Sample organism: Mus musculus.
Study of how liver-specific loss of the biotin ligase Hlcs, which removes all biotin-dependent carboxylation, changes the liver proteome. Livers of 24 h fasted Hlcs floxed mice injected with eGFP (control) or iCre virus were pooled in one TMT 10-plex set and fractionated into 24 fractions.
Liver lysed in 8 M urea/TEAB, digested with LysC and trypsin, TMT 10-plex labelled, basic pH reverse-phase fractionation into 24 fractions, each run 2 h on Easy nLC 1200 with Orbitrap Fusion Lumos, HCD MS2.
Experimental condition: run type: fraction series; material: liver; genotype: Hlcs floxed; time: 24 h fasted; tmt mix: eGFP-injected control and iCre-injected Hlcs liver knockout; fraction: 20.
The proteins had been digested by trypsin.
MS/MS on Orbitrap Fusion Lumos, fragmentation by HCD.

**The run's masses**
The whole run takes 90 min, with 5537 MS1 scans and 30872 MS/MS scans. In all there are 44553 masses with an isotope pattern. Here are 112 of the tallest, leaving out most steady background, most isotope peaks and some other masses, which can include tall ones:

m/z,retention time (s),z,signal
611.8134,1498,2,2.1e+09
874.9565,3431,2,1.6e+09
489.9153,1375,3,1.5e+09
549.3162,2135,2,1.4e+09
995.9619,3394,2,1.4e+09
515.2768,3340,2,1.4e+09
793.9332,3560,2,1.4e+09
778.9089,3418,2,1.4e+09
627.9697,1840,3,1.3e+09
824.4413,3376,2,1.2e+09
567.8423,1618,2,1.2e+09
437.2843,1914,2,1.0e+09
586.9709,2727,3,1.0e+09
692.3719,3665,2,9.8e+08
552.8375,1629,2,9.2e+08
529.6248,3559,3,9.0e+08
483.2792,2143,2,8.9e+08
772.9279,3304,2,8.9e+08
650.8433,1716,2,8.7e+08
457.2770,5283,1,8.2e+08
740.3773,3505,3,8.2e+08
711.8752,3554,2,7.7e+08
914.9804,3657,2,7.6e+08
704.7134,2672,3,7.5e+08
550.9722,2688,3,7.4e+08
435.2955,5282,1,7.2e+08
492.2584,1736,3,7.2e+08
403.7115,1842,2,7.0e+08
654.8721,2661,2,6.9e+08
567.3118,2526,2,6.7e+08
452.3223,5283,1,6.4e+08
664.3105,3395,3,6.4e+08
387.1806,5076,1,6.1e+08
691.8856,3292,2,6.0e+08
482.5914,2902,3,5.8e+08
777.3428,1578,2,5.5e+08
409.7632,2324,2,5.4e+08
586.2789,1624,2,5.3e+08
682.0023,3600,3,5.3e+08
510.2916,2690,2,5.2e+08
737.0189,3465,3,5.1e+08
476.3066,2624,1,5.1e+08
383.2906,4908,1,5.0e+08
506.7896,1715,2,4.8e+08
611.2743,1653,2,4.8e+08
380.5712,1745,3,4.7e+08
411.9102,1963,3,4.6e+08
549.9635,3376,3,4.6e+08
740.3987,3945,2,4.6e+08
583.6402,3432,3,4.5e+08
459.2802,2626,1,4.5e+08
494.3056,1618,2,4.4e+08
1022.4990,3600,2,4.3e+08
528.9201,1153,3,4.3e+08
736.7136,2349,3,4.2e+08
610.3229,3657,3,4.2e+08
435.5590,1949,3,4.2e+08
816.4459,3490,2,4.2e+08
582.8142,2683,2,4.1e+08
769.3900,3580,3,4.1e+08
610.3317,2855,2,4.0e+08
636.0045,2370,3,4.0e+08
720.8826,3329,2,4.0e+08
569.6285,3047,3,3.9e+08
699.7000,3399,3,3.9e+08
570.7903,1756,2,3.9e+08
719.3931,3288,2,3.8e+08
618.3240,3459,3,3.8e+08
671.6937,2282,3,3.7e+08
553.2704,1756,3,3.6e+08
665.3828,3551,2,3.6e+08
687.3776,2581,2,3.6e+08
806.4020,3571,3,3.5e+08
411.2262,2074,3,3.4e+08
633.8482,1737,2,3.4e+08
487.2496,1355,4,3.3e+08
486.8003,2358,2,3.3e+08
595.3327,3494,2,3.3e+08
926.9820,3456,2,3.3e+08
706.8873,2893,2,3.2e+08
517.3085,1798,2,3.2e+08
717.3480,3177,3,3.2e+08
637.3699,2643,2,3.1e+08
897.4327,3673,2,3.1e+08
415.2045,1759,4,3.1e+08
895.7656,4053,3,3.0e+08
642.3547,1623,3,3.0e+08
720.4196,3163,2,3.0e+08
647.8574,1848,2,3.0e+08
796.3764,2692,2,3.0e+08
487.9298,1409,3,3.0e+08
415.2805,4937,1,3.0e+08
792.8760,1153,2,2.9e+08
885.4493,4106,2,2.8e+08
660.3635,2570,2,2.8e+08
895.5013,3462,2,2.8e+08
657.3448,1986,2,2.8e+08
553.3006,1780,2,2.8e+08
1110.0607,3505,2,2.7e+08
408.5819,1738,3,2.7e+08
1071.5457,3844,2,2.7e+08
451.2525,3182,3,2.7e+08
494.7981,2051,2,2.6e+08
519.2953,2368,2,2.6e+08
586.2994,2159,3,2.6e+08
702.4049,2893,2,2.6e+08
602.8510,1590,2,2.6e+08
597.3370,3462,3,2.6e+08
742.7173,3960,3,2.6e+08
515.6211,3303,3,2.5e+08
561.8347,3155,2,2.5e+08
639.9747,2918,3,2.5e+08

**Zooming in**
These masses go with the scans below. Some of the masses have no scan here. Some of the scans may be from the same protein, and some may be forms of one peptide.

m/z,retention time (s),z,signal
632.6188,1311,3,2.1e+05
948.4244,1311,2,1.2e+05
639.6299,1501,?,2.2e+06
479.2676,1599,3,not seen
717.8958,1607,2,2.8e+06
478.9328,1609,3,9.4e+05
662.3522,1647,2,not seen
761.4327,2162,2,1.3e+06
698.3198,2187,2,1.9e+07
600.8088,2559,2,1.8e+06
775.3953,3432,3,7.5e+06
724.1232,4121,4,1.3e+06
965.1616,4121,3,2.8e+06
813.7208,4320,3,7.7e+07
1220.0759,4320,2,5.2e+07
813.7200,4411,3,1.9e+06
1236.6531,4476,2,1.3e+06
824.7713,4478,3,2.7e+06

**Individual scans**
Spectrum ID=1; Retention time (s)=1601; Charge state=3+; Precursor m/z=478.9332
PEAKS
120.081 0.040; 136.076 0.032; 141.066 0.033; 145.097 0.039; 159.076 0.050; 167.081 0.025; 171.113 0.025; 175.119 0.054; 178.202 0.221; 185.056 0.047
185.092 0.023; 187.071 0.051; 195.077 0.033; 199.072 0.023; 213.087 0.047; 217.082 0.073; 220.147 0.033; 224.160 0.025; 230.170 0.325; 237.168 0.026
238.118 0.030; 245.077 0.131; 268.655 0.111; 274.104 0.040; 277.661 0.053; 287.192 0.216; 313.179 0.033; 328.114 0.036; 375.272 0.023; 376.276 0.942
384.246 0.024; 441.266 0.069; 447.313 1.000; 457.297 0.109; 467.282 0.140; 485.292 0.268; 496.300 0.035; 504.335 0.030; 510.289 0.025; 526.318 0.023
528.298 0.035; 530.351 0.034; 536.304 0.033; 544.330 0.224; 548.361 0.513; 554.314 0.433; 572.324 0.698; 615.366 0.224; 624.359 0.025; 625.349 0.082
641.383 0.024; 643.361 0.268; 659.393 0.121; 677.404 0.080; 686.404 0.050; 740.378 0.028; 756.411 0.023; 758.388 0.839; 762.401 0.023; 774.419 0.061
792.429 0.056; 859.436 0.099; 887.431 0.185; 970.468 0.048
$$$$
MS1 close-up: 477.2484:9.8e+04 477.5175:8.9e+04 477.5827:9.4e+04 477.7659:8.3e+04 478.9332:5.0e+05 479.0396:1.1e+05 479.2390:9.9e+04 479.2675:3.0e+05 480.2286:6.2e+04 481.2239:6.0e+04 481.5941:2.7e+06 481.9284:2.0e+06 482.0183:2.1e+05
Assignment: (+229.16)-GPTSADETAK(+229.16) (0.99)
From: tRNA (guanine(27)-N(2))-dimethyltransferase (Trmt1l, A2RSY6)
Matched peaks:
- 141.066: int SA-H2O
- 159.076: int SA
- 187.071: int AD
- 217.082: int DE-CO
- 224.160: y2^2+
- 230.170: tag ion
- 245.077: int DE
- 274.104: int SAD
- 287.192: b1
- 376.276: y1
- 384.246: b2
- 447.313: y2
- 457.297: a3
- 467.282: b3-H2O
- 485.292: b3
- 530.351: y3-H2O
- 544.330: a4
- 548.361: y3
- 554.314: b4-H2O
- 572.324: b4
- 615.366: a5
- 625.349: b5-H2O
- 643.361: b5
- 659.393: y4-H2O
- 677.404: y4
- 740.378: b6-H2O
- 758.388: b6
- 774.419: y5-H2O
- 792.429: y5
- 859.436: a7
- 887.431: b7
- 970.468: b8-H2O

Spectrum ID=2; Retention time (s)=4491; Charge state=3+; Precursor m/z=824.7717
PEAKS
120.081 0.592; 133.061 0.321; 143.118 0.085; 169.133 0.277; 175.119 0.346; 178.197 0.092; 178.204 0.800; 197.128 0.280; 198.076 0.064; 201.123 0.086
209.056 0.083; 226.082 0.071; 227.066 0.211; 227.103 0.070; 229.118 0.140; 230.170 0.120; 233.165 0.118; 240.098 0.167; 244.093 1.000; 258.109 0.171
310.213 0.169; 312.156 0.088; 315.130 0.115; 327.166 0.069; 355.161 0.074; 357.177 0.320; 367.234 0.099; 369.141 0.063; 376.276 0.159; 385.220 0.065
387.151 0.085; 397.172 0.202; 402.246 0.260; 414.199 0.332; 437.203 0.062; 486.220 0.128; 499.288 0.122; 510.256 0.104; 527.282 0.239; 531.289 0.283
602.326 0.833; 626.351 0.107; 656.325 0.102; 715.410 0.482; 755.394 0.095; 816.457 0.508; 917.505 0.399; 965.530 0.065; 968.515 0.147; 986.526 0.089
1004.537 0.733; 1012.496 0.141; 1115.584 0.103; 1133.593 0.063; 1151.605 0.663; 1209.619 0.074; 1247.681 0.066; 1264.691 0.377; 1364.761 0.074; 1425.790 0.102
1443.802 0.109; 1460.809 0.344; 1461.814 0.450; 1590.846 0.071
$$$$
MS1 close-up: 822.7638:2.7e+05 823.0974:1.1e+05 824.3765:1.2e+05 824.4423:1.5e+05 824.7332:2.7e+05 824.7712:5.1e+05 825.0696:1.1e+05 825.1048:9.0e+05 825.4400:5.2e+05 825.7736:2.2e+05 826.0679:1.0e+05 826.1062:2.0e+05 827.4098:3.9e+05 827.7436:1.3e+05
Assignment: DQIGIVEQEPVLFSTTIAENIR (0.99)
From: Bile salt export pump (Abcb11, Q9QY30)
Matched peaks:
- 120.081: imm. F
- 169.133: int PV-CO
- 175.119: y1
- 197.128: int PV
- 201.123: int VE-CO
- 226.082: b2-H2O
- 227.066: b2-NH3
- 227.103: int EP
- 229.118: int VE
- 240.098: int EQ-H2O
- 244.093: b2
- 258.109: int EQ
- 310.213: int PVL
- 315.130: int AEN
- 355.161: int QEP
- 357.177: b3
- 369.141: int EQE-H2O
- 385.220: y3-NH3
- 387.151: int EQE
- 397.172: b4-NH3
- 402.246: y3
- 414.199: b4
- 437.203: int FSTT
- 486.220: int VEQE
- 499.288: a5
- 510.256: b5-NH3
- 527.282: b5
- 531.289: y4
- 602.326: y5
- 626.351: b6
- 715.410: y6
- 755.394: b7
- 816.457: y7
- 917.505: y8
- 986.526: y9-H2O
- 1004.537: y9
- 1012.496: b9
- 1133.593: y10-H2O
- 1151.605: y10
- 1264.691: y11
- 1460.809: y13
- 1461.814: y13 isotope

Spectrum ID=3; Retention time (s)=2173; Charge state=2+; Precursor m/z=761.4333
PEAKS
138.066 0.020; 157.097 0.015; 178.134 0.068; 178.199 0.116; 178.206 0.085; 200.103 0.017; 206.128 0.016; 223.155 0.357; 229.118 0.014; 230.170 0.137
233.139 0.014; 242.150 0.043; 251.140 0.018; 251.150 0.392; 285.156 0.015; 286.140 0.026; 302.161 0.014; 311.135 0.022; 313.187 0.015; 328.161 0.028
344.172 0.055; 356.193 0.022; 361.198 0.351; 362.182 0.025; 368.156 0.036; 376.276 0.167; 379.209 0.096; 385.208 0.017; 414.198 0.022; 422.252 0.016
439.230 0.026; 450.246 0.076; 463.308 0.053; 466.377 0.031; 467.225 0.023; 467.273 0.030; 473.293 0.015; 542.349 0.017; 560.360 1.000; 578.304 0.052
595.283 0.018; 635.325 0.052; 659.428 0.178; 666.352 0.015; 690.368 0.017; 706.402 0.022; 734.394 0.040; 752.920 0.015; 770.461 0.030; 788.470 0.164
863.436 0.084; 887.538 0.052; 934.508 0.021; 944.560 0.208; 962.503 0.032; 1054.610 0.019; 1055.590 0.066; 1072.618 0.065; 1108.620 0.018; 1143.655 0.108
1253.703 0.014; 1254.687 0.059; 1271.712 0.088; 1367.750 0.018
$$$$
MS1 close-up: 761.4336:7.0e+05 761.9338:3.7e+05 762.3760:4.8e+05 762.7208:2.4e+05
Assignment: HLQAQGVEVPSK(+229.16) (0.99)
From: Eukaryotic translation initiation factor 5B (Eif5b, Q05D44)
Matched peaks:
- 157.097: int GV
- 200.103: int QA
- 223.155: a2
- 229.118: int VE
- 230.170: tag ion
- 233.139: b2-H2O
- 242.150: int LQ
- 251.150: b2
- 285.156: int QGV
- 286.140: int GVE
- 313.187: int LQA
- 328.161: int QAQ
- 356.193: int AQGV
- 361.198: b3-H2O
- 362.182: b3-NH3
- 376.276: y1
- 379.209: b3
- 385.208: int GVEV
- 414.198: int QGVE
- 422.252: a4
- 450.246: b4
- 463.308: y2
- 542.349: y3-H2O
- 560.360: y3
- 578.304: b5
- 635.325: b6
- 659.428: y4
- 706.402: a7
- 734.394: b7
- 752.920: parent-NH3^2+
- 770.461: y5-H2O
- 788.470: y5
- 863.436: b8
- 887.538: y6
- 934.508: a9
- 944.560: y7
- 962.503: b9
- 1054.610: y8-H2O
- 1055.590: y8-NH3
- 1072.618: y8
- 1143.655: y9
- 1253.703: y10-H2O
- 1254.687: y10-NH3
- 1271.712: y10

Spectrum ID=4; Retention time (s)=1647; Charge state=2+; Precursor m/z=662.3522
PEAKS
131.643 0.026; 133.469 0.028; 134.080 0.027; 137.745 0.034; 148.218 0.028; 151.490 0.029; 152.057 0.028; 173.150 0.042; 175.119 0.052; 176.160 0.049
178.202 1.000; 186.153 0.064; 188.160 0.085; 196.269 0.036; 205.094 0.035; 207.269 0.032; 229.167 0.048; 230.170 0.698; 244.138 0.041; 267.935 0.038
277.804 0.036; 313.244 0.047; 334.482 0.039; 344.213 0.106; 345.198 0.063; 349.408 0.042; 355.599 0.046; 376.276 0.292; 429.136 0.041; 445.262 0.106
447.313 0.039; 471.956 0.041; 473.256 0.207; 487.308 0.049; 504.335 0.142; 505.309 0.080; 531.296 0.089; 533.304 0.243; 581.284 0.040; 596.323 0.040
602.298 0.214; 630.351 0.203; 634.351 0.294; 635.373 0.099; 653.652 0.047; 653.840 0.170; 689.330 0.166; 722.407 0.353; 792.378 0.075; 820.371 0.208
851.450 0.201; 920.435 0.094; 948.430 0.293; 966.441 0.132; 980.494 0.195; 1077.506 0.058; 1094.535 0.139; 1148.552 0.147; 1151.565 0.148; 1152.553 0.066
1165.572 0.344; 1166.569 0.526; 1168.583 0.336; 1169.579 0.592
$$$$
Assignment: (+229.16)-NEESMQK(+229.16) (0.99)
From: Cytochrome P450 7B1 (Cyp7b1, Q60991)
Matched peaks:
- 230.170: tag ion
- 344.213: b1
- 376.276: y1
- 445.262: a2
- 473.256: b2
- 487.308: y2-NH3
- 504.335: y2
- 602.298: b3
- 635.373: y3
- 653.840: parent-NH3^2+
- 689.330: b4
- 722.407: y4
- 792.378: a5
- 820.371: b5
- 851.450: y5
- 920.435: a6
- 948.430: b6
- 980.494: y6

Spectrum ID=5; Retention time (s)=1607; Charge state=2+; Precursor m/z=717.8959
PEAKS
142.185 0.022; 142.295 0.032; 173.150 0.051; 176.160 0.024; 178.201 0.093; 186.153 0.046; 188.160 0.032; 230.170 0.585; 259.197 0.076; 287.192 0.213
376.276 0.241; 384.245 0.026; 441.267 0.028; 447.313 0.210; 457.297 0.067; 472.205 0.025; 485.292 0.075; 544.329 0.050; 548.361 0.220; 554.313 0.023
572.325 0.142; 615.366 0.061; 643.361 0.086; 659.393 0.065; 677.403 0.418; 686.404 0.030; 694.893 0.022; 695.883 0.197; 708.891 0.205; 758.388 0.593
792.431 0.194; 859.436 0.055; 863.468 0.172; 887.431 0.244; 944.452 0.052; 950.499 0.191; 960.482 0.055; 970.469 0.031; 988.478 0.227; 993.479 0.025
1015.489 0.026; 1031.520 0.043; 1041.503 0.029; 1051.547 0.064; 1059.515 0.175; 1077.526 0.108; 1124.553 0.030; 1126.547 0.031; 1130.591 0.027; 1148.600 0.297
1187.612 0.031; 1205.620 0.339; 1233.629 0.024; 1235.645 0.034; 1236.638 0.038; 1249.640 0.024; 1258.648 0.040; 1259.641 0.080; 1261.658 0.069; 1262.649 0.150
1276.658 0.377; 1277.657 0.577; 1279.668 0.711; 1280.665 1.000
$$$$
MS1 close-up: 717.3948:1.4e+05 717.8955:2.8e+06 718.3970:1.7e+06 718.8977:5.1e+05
The same neutral mass as scan 1, at another charge and at about the same time. Recurring here: scan 1's b5, b6, b7, y1, y2, y3, y4 and y5.
Assignment: (+229.16)-GPTSADETAK(+229.16) (0.99)
From: tRNA (guanine(27)-N(2))-dimethyltransferase (Trmt1l, A2RSY6)
Matched peaks:
- 230.170: tag ion
- 259.197: a1
- 287.192: b1
- 376.276: y1
- 384.245: b2
- 447.313: y2
- 457.297: a3
- 472.205: int PTSAD
- 485.292: b3
- 544.329: a4
- 548.361: y3
- 554.313: b4-H2O
- 572.325: b4
- 615.366: a5
- 643.361: b5
- 659.393: y4-H2O
- 677.403: y4
- 708.891: parent-H2O^2+
- 758.388: b6
- 792.431: y5
- 859.436: a7
- 863.468: y6
- 887.431: b7
- 950.499: y7
- 960.482: a8
- 970.469: b8-H2O
- 988.478: b8
- 1031.520: a9
- 1041.503: b9-H2O
- 1051.547: y8
- 1059.515: b9
- 1130.591: y9-H2O
- 1148.600: y9

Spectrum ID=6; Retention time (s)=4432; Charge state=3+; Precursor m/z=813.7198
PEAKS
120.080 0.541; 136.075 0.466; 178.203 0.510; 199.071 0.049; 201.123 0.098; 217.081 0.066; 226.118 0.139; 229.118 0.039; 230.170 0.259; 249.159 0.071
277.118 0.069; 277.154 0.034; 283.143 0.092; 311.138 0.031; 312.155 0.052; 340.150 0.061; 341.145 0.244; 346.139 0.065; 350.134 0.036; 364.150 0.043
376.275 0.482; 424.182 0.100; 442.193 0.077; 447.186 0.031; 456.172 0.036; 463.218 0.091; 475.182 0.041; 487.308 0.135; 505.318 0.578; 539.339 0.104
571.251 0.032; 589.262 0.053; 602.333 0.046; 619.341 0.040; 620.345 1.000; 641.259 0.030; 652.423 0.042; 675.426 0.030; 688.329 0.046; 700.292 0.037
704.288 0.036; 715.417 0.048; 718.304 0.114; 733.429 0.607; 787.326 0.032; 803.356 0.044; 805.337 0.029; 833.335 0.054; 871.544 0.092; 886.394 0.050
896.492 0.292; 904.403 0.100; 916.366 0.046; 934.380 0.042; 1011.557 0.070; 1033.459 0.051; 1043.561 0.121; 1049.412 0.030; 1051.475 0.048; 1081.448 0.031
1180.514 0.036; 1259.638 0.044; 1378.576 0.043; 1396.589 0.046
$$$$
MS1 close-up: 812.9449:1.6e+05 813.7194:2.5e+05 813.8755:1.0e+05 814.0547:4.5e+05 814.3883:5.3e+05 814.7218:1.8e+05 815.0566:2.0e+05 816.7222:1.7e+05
Assignment: ISFDPQDTFESEFYLDEK(+229.16) (0.99)
From: Serine protease inhibitor A3K (Serpina3k, P07759) (or a close relative)
Matched peaks:
- 120.080: imm. F
- 136.075: imm. Y
- 199.071: int DT-H2O
- 201.123: b2
- 217.081: int DT
- 226.118: int PQ
- 229.118: int LD
- 230.170: tag ion
- 249.159: int YL-CO
- 277.118: int FE
- 277.154: int YL
- 283.143: int FY-CO
- 311.138: int FY
- 341.145: int DPQ
- 346.139: int DTF-H2O
- 350.134: int SFD
- 364.150: int DTF
- 376.275: y1
- 442.193: int PQDT
- 447.186: int SFDP
- 456.172: int DPQD
- 463.218: b4
- 487.308: y2-H2O
- 505.318: y2
- 589.262: int PQDTF
- 602.333: y3-H2O
- 620.345: y3
- 688.329: b6
- 715.417: y4-H2O
- 718.304: int PQDTFE
- 733.429: y4
- 803.356: b7
- 886.394: b8-H2O
- 896.492: y5
- 904.403: b8
- 1033.459: b9-H2O
- 1043.561: y6
- 1051.475: b9
- 1180.514: b10
- 1259.638: y8
- 1378.576: b12-H2O
- 1396.589: b12

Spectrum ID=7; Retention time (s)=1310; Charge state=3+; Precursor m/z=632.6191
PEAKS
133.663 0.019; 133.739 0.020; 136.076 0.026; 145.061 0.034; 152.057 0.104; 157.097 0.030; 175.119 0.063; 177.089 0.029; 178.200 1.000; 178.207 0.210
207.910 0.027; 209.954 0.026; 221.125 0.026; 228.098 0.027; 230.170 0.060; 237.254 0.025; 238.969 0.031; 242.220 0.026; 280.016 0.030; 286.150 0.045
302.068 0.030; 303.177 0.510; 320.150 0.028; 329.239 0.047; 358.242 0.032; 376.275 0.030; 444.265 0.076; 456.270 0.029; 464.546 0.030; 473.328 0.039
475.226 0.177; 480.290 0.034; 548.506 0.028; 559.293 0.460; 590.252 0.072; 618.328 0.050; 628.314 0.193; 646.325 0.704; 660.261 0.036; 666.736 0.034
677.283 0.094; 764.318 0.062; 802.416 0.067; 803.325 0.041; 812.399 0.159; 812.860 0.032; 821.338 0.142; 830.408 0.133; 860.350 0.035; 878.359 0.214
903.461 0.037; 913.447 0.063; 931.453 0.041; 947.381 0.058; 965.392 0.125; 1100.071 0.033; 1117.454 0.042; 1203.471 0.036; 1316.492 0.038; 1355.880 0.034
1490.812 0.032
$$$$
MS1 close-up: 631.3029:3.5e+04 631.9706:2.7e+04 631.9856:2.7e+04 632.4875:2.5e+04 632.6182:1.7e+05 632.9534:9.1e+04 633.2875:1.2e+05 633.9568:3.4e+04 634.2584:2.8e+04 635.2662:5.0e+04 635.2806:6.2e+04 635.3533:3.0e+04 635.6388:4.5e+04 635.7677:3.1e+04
Assignment: (+229.16)-VDDSPSTSGGSSDGDQR (0.99)
From: Ubiquitin-conjugating enzyme E2 E2 (Ube2e2, Q91W82)
Matched peaks:
- 145.061: int SG
- 175.119: y1
- 230.170: tag ion
- 286.150: y2-NH3
- 303.177: y2
- 329.239: b1
- 444.265: b2
- 475.226: y4
- 559.293: b3
- 590.252: y5
- 618.328: a4
- 628.314: b4-H2O
- 646.325: b4
- 660.261: y6-NH3
- 677.283: y6
- 764.318: y7
- 802.416: a6
- 803.325: y8-H2O
- 812.399: b6-H2O
- 821.338: y8
- 830.408: b6
- 860.350: y9-H2O
- 878.359: y9
- 903.461: a7
- 913.447: b7-H2O
- 931.453: b7
- 947.381: y10-H2O
- 965.392: y10

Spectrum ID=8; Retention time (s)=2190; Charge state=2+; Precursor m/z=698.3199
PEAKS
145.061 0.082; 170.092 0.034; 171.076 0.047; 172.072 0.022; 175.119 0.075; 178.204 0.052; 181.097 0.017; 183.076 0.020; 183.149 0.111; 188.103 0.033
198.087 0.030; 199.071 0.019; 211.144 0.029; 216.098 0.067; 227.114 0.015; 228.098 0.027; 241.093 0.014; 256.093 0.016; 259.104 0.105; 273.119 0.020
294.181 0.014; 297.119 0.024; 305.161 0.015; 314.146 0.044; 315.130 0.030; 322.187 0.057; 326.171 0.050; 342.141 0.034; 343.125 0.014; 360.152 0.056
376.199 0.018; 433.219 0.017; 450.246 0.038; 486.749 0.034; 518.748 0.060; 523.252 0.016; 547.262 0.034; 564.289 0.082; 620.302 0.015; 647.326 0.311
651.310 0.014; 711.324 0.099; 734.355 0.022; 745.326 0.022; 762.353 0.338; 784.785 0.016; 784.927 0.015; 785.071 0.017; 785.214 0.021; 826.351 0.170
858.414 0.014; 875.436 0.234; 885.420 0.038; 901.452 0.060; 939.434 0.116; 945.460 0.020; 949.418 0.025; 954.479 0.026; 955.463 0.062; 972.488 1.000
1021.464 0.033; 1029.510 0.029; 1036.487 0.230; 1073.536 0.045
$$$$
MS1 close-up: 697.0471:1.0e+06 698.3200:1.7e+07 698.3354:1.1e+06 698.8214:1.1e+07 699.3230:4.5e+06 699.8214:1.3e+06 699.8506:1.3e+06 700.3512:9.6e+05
Assignment: SGNTPLDM(+15.99)NQFR (0.99)
From: Peroxisomal carnitine O-octanoyltransferase (Crot, Q9DC50)
Matched peaks:
- 145.061: b2
- 175.119: y1
- 241.093: b3-H2O
- 259.104: b3
- 273.119: int GNT
- 305.161: y2-NH3
- 322.187: y2
- 326.171: int PLD
- 342.141: b4-H2O
- 343.125: b4-NH3
- 360.152: b4
- 433.219: y3-NH3
- 450.246: y3
- 486.749: y8-CH4SO^2+
- 518.748: y8^2+
- 547.262: y4-NH3
- 564.289: y4
- 647.326: y5-CH4SO
- 711.324: y5
- 762.353: y6-CH4SO
- 826.351: y6
- 875.436: y7-CH4SO
- 939.434: y7
- 972.488: y8-CH4SO
- 1036.487: y8
- 1073.536: y9-CH4SO

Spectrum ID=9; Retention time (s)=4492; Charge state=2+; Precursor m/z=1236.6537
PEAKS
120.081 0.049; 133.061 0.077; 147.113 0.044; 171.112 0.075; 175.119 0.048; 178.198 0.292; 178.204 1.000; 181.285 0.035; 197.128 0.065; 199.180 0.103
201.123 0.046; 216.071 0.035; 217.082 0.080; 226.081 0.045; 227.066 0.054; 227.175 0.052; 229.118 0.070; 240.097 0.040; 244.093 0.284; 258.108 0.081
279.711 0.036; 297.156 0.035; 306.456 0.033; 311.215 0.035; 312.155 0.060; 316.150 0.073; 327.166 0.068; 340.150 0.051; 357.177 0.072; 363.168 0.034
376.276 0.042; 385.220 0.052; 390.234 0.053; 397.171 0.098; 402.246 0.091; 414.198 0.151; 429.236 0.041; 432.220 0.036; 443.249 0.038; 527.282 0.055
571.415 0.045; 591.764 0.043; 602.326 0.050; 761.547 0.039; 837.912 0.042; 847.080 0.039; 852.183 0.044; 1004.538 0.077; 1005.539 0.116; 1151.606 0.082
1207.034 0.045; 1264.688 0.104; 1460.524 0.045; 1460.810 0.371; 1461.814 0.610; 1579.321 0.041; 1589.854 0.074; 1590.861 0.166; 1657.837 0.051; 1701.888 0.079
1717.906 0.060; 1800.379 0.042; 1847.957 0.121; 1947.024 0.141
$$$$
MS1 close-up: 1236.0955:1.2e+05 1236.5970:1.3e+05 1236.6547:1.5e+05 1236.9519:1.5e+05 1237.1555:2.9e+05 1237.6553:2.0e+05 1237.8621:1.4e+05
The same neutral mass as scan 2, at another charge and at about the same time. Recurring here: scan 2's b5, y1, y3, y5, y9, y10, y11 and y13.
Assignment: DQIGIVEQEPVLFSTTIAENIR (0.99)
From: Bile salt export pump (Abcb11, Q9QY30)
Matched peaks:
- 120.081: imm. F
- 175.119: y1
- 226.081: b2-H2O
- 227.066: b2-NH3
- 244.093: b2
- 340.150: b3-NH3
- 357.177: b3
- 385.220: y3-NH3
- 397.171: b4-NH3
- 402.246: y3
- 414.198: b4
- 527.282: b5
- 602.326: y5
- 1004.538: y9
- 1151.606: y10
- 1264.688: y11
- 1460.810: y13
- 1461.814: y13 isotope
- 1589.854: y14
- 1717.906: y15

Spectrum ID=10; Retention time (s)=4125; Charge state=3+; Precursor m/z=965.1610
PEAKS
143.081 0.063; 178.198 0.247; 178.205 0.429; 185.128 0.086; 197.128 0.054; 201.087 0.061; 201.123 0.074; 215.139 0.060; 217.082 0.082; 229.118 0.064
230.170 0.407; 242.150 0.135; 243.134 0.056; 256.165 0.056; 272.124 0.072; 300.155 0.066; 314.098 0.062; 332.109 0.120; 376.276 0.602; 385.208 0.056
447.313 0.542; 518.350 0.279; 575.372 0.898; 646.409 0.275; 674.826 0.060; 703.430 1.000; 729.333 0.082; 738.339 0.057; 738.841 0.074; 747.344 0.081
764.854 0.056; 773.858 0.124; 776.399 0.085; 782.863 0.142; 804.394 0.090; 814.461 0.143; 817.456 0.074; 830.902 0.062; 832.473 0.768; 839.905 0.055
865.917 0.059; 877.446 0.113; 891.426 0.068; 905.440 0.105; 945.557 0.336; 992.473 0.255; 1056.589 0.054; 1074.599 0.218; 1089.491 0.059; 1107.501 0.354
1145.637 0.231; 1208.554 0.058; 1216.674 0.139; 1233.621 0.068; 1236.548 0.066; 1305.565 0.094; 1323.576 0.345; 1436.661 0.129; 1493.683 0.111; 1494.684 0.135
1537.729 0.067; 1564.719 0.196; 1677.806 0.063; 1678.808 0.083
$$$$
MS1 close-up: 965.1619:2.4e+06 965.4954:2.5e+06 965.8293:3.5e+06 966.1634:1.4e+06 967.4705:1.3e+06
Assignment: SEDSTK(+229.16)DDTDLGALAAEIEGAGAAK(+229.16) (0.99)
From: Eukaryotic translation initiation factor 5B (Eif5b, Q05D44)
Matched peaks:
- 143.081: int AA
- 185.128: int AL
- 201.087: int AE
- 201.123: int DL-CO
- 215.139: int EI-CO
- 217.082: b2
- 229.118: int DL
- 230.170: tag ion
- 242.150: int LGA
- 243.134: int EI
- 256.165: int ALA
- 272.124: int AAE
- 300.155: int IEG
- 314.098: b3-H2O
- 332.109: b3
- 376.276: y1
- 385.208: int LAAE
- 447.313: y2
- 518.350: y3
- 575.372: y4
- 646.409: y5
- 703.430: y6
- 738.339: b12-H2O^2+
- 738.841: b12-H2O^2+ isotope
- 747.344: b12^2+
- 773.858: b13-H2O^2+
- 782.863: b13^2+
- 814.461: y7-H2O
- 832.473: y7
- 865.917: b15-H2O^2+
- 877.446: b6
- 945.557: y8
- 992.473: b7
- 1056.589: y9-H2O
- 1074.599: y9
- 1089.491: b8-H2O
- 1107.501: b8
- 1145.637: y10
- 1208.554: b9
- 1216.674: y11
- 1305.565: b10-H2O
- 1323.576: b10
- 1436.661: b11
- 1493.683: b12
- 1494.684: b12 isotope
- 1564.719: b13
- 1677.806: b14
- 1678.808: b14 isotope

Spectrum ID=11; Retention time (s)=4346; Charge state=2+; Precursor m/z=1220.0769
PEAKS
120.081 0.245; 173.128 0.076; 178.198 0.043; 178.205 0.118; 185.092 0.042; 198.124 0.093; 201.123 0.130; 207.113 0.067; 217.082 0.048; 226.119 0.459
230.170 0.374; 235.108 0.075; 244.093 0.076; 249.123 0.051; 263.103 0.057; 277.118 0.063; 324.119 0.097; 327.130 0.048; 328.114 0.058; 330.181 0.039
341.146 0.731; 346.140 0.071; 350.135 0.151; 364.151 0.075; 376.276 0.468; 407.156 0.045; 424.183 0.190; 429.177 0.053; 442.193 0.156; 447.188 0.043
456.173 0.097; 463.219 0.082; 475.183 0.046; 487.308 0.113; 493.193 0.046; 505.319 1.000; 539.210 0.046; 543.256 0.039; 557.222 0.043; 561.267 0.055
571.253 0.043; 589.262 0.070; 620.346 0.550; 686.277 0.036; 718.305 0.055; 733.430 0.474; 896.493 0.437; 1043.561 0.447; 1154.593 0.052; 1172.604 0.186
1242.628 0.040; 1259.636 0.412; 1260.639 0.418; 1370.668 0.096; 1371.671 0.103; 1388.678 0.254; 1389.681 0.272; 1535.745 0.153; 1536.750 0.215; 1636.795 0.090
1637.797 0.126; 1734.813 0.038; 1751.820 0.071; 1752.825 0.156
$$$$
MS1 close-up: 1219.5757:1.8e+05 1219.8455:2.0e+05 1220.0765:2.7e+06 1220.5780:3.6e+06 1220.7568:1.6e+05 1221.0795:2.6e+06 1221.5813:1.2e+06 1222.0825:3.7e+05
The same neutral mass as scan 6, in a different charge state. Shared peaks include scan 6's b4, y1, y2, y3, y4, y5, y6 and y8.
Assignment: ISFDPQDTFESEFYLDEK(+229.16) (0.99)
From: Serine protease inhibitor A3K (Serpina3k, P07759) (or a close relative)
Matched peaks:
- 120.081: imm. F
- 173.128: a2
- 198.124: int PQ-CO
- 201.123: b2
- 207.113: int SF-CO
- 217.082: int DT
- 226.119: int PQ
- 230.170: tag ion
- 235.108: int SF
- 244.093: int QD
- 249.123: int TF
- 263.103: int FD
- 277.118: int FE
- 330.181: b3-H2O
- 341.146: int DPQ
- 346.140: int DTF-H2O
- 350.135: int SFD
- 364.151: int DTF
- 376.276: y1
- 442.193: int PQDT
- 447.188: int SFDP
- 456.173: int DPQD
- 463.219: b4
- 487.308: y2-H2O
- 493.193: int DTFE
- 505.319: y2
- 589.262: int PQDTF
- 620.346: y3
- 718.305: int PQDTFE
- 733.430: y4
- 896.493: y5
- 1043.561: y6
- 1154.593: y7-H2O
- 1172.604: y7
- 1259.636: y8
- 1260.639: y8 isotope
- 1370.668: y9-H2O
- 1371.671: y9-H2O isotope
- 1388.678: y9
- 1389.681: y9 isotope
- 1535.745: y10
- 1536.750: y10 isotope
- 1636.795: y11
- 1637.797: y11 isotope
- 1751.820: y12

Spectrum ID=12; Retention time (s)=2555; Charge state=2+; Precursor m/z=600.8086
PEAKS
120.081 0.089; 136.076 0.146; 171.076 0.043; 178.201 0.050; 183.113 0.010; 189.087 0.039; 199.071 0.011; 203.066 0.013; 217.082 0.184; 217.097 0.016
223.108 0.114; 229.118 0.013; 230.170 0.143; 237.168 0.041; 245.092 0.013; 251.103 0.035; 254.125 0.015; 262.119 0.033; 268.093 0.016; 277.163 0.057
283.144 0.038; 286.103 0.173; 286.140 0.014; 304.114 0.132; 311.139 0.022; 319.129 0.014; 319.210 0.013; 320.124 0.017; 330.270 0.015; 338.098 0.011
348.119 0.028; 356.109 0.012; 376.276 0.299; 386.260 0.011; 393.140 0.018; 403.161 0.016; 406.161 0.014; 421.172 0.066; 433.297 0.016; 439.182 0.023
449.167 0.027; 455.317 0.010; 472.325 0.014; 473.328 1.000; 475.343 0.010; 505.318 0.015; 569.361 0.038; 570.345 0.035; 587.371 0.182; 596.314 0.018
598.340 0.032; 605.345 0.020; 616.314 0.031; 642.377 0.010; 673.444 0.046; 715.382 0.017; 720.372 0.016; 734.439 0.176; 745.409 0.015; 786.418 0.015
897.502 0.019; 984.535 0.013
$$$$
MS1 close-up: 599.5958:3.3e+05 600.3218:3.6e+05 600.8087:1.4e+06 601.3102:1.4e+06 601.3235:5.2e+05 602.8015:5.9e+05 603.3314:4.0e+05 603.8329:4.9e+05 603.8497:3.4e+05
Assignment: TDSYFNPK(+229.16) (0.99)
From: tRNA (guanine(27)-N(2))-dimethyltransferase (Trmt1l, A2RSY6)
Matched peaks:
- 120.081: imm. F
- 136.076: imm. Y
- 189.087: a2
- 199.071: b2-H2O
- 203.066: int DS
- 217.082: b2
- 223.108: int SY-CO
- 230.170: tag ion
- 251.103: int SY
- 262.119: int FN
- 283.144: int YF-CO
- 286.103: b3-H2O
- 304.114: b3
- 311.139: int YF
- 376.276: y1
- 449.167: b4-H2O
- 455.317: y2-H2O
- 473.328: y2
- 569.361: y3-H2O
- 570.345: y3-NH3
- 587.371: y3
- 734.439: y4
- 897.502: y5
- 984.535: y6

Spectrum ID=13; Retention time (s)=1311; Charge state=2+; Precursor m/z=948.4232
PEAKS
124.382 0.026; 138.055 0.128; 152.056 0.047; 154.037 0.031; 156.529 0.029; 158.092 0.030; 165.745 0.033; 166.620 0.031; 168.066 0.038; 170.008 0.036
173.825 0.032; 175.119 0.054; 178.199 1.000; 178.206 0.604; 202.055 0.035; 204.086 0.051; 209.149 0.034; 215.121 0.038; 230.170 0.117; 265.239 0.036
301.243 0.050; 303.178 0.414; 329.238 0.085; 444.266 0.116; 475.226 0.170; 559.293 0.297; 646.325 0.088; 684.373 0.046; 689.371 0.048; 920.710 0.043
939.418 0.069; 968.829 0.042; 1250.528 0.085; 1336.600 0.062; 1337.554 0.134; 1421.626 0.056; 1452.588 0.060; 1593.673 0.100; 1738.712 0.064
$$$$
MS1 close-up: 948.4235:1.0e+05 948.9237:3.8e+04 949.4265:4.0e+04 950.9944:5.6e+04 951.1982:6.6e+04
Same neutral mass as scan 7, at another charge and at about the same time. Shared peaks include scan 7's b1, b2, b3, b4, y1, y2 and y4.
Assignment: (+229.16)-VDDSPSTSGGSSDGDQR (0.90)
From: Ubiquitin-conjugating enzyme E2 E2 (Ube2e2, Q91W82)
Matched peaks:
- 158.092: y1-NH3
- 175.119: y1
- 230.170: tag ion
- 301.243: a1
- 303.178: y2
- 329.238: b1
- 444.266: b2
- 475.226: y4
- 559.293: b3
- 646.325: b4
- 939.418: parent-H2O^2+
- 1250.528: y13
- 1337.554: y14
- 1421.626: b13
- 1452.588: y15
- 1593.673: b15

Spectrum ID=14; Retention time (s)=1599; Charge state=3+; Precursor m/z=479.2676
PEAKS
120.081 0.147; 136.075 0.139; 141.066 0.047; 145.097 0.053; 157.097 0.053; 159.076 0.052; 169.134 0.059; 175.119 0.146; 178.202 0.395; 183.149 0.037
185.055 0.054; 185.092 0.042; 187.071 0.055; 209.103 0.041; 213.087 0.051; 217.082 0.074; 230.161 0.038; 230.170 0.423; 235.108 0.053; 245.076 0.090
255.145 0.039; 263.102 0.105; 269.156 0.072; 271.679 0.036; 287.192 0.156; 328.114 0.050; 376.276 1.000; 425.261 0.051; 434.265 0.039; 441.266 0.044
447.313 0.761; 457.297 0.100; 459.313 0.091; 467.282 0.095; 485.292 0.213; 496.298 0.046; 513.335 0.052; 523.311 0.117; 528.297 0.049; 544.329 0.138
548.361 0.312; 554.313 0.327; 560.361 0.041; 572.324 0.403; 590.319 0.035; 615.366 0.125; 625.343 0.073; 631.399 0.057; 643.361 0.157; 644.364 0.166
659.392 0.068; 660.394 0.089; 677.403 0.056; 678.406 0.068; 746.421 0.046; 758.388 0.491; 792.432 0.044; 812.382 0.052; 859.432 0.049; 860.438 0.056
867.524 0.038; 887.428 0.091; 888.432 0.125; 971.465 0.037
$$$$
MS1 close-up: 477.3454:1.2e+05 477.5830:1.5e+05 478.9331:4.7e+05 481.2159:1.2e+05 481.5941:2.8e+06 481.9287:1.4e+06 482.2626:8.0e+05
Assignment: (+229.16)-GPTSADETAK(+229.16) picked at isotope +1 (0.99)
From: tRNA (guanine(27)-N(2))-dimethyltransferase (Trmt1l, A2RSY6)
Matched peaks:
- 141.066: int SA-H2O
- 159.076: int SA
- 187.071: int AD
- 217.082: int DE-CO
- 230.170: tag ion
- 245.076: int DE
- 287.192: b1
- 376.276: y1
- 447.313: y2
- 457.297: a3
- 467.282: b3-H2O
- 485.292: b3
- 544.329: a4
- 548.361: y3
- 554.313: b4-H2O
- 572.324: b4
- 615.366: a5
- 643.361: b5
- 644.364: b5 isotope
- 659.392: y4-H2O
- 660.394: y4-H2O isotope
- 677.403: y4
- 678.406: y4 isotope
- 758.388: b6
- 792.432: y5
- 859.432: a7
- 860.438: a7 isotope
- 887.428: b7
- 888.432: b7 isotope

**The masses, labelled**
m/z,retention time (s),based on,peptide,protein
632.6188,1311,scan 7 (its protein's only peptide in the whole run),(+229.16)-VDDSPSTSGGSSDGDQR,Ube2e2 (rests on one peptide)
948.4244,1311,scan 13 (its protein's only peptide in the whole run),(+229.16)-VDDSPSTSGGSSDGDQR,Ube2e2 (rests on one peptide)
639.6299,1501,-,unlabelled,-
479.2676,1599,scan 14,(+229.16)-GPTSADETAK(+229.16) picked at isotope +1,Trmt1l
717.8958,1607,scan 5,(+229.16)-GPTSADETAK(+229.16),Trmt1l
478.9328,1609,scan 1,(+229.16)-GPTSADETAK(+229.16),Trmt1l
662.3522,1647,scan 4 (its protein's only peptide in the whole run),(+229.16)-NEESMQK(+229.16),Cyp7b1 (rests on one peptide)
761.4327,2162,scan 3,HLQAQGVEVPSK(+229.16),Eif5b
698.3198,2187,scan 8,SGNTPLDM(+15.99)NQFR,Crot
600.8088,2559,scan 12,TDSYFNPK(+229.16),Trmt1l
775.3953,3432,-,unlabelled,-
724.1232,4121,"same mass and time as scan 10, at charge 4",SEDSTK(+229.16)DDTDLGALAAEIEGAGAAK(+229.16),Eif5b
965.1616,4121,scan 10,SEDSTK(+229.16)DDTDLGALAAEIEGAGAAK(+229.16),Eif5b
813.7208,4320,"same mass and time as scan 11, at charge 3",ISFDPQDTFESEFYLDEK(+229.16),Serpina3k (or a close relative)
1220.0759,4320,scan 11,ISFDPQDTFESEFYLDEK(+229.16),Serpina3k (or a close relative)
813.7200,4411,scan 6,ISFDPQDTFESEFYLDEK(+229.16),Serpina3k (or a close relative)
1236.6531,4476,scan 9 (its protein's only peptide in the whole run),DQIGIVEQEPVLFSTTIAENIR,Abcb11 (rests on one peptide)
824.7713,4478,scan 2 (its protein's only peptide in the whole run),DQIGIVEQEPVLFSTTIAENIR,Abcb11 (rests on one peptide)

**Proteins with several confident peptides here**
- Scans 1, 5, 12 and 14: 2 peptides of tRNA (guanine(27)-N(2))-dimethyltransferase (Trmt1l, A2RSY6). These scans cover residues 245-252 and 466-475 of its 728 residues.
- Scans 3 and 10: 2 peptides of Eukaryotic translation initiation factor 5B (Eif5b, Q05D44). These scans cover residues 9-33 and 424-435 of its 1216 residues.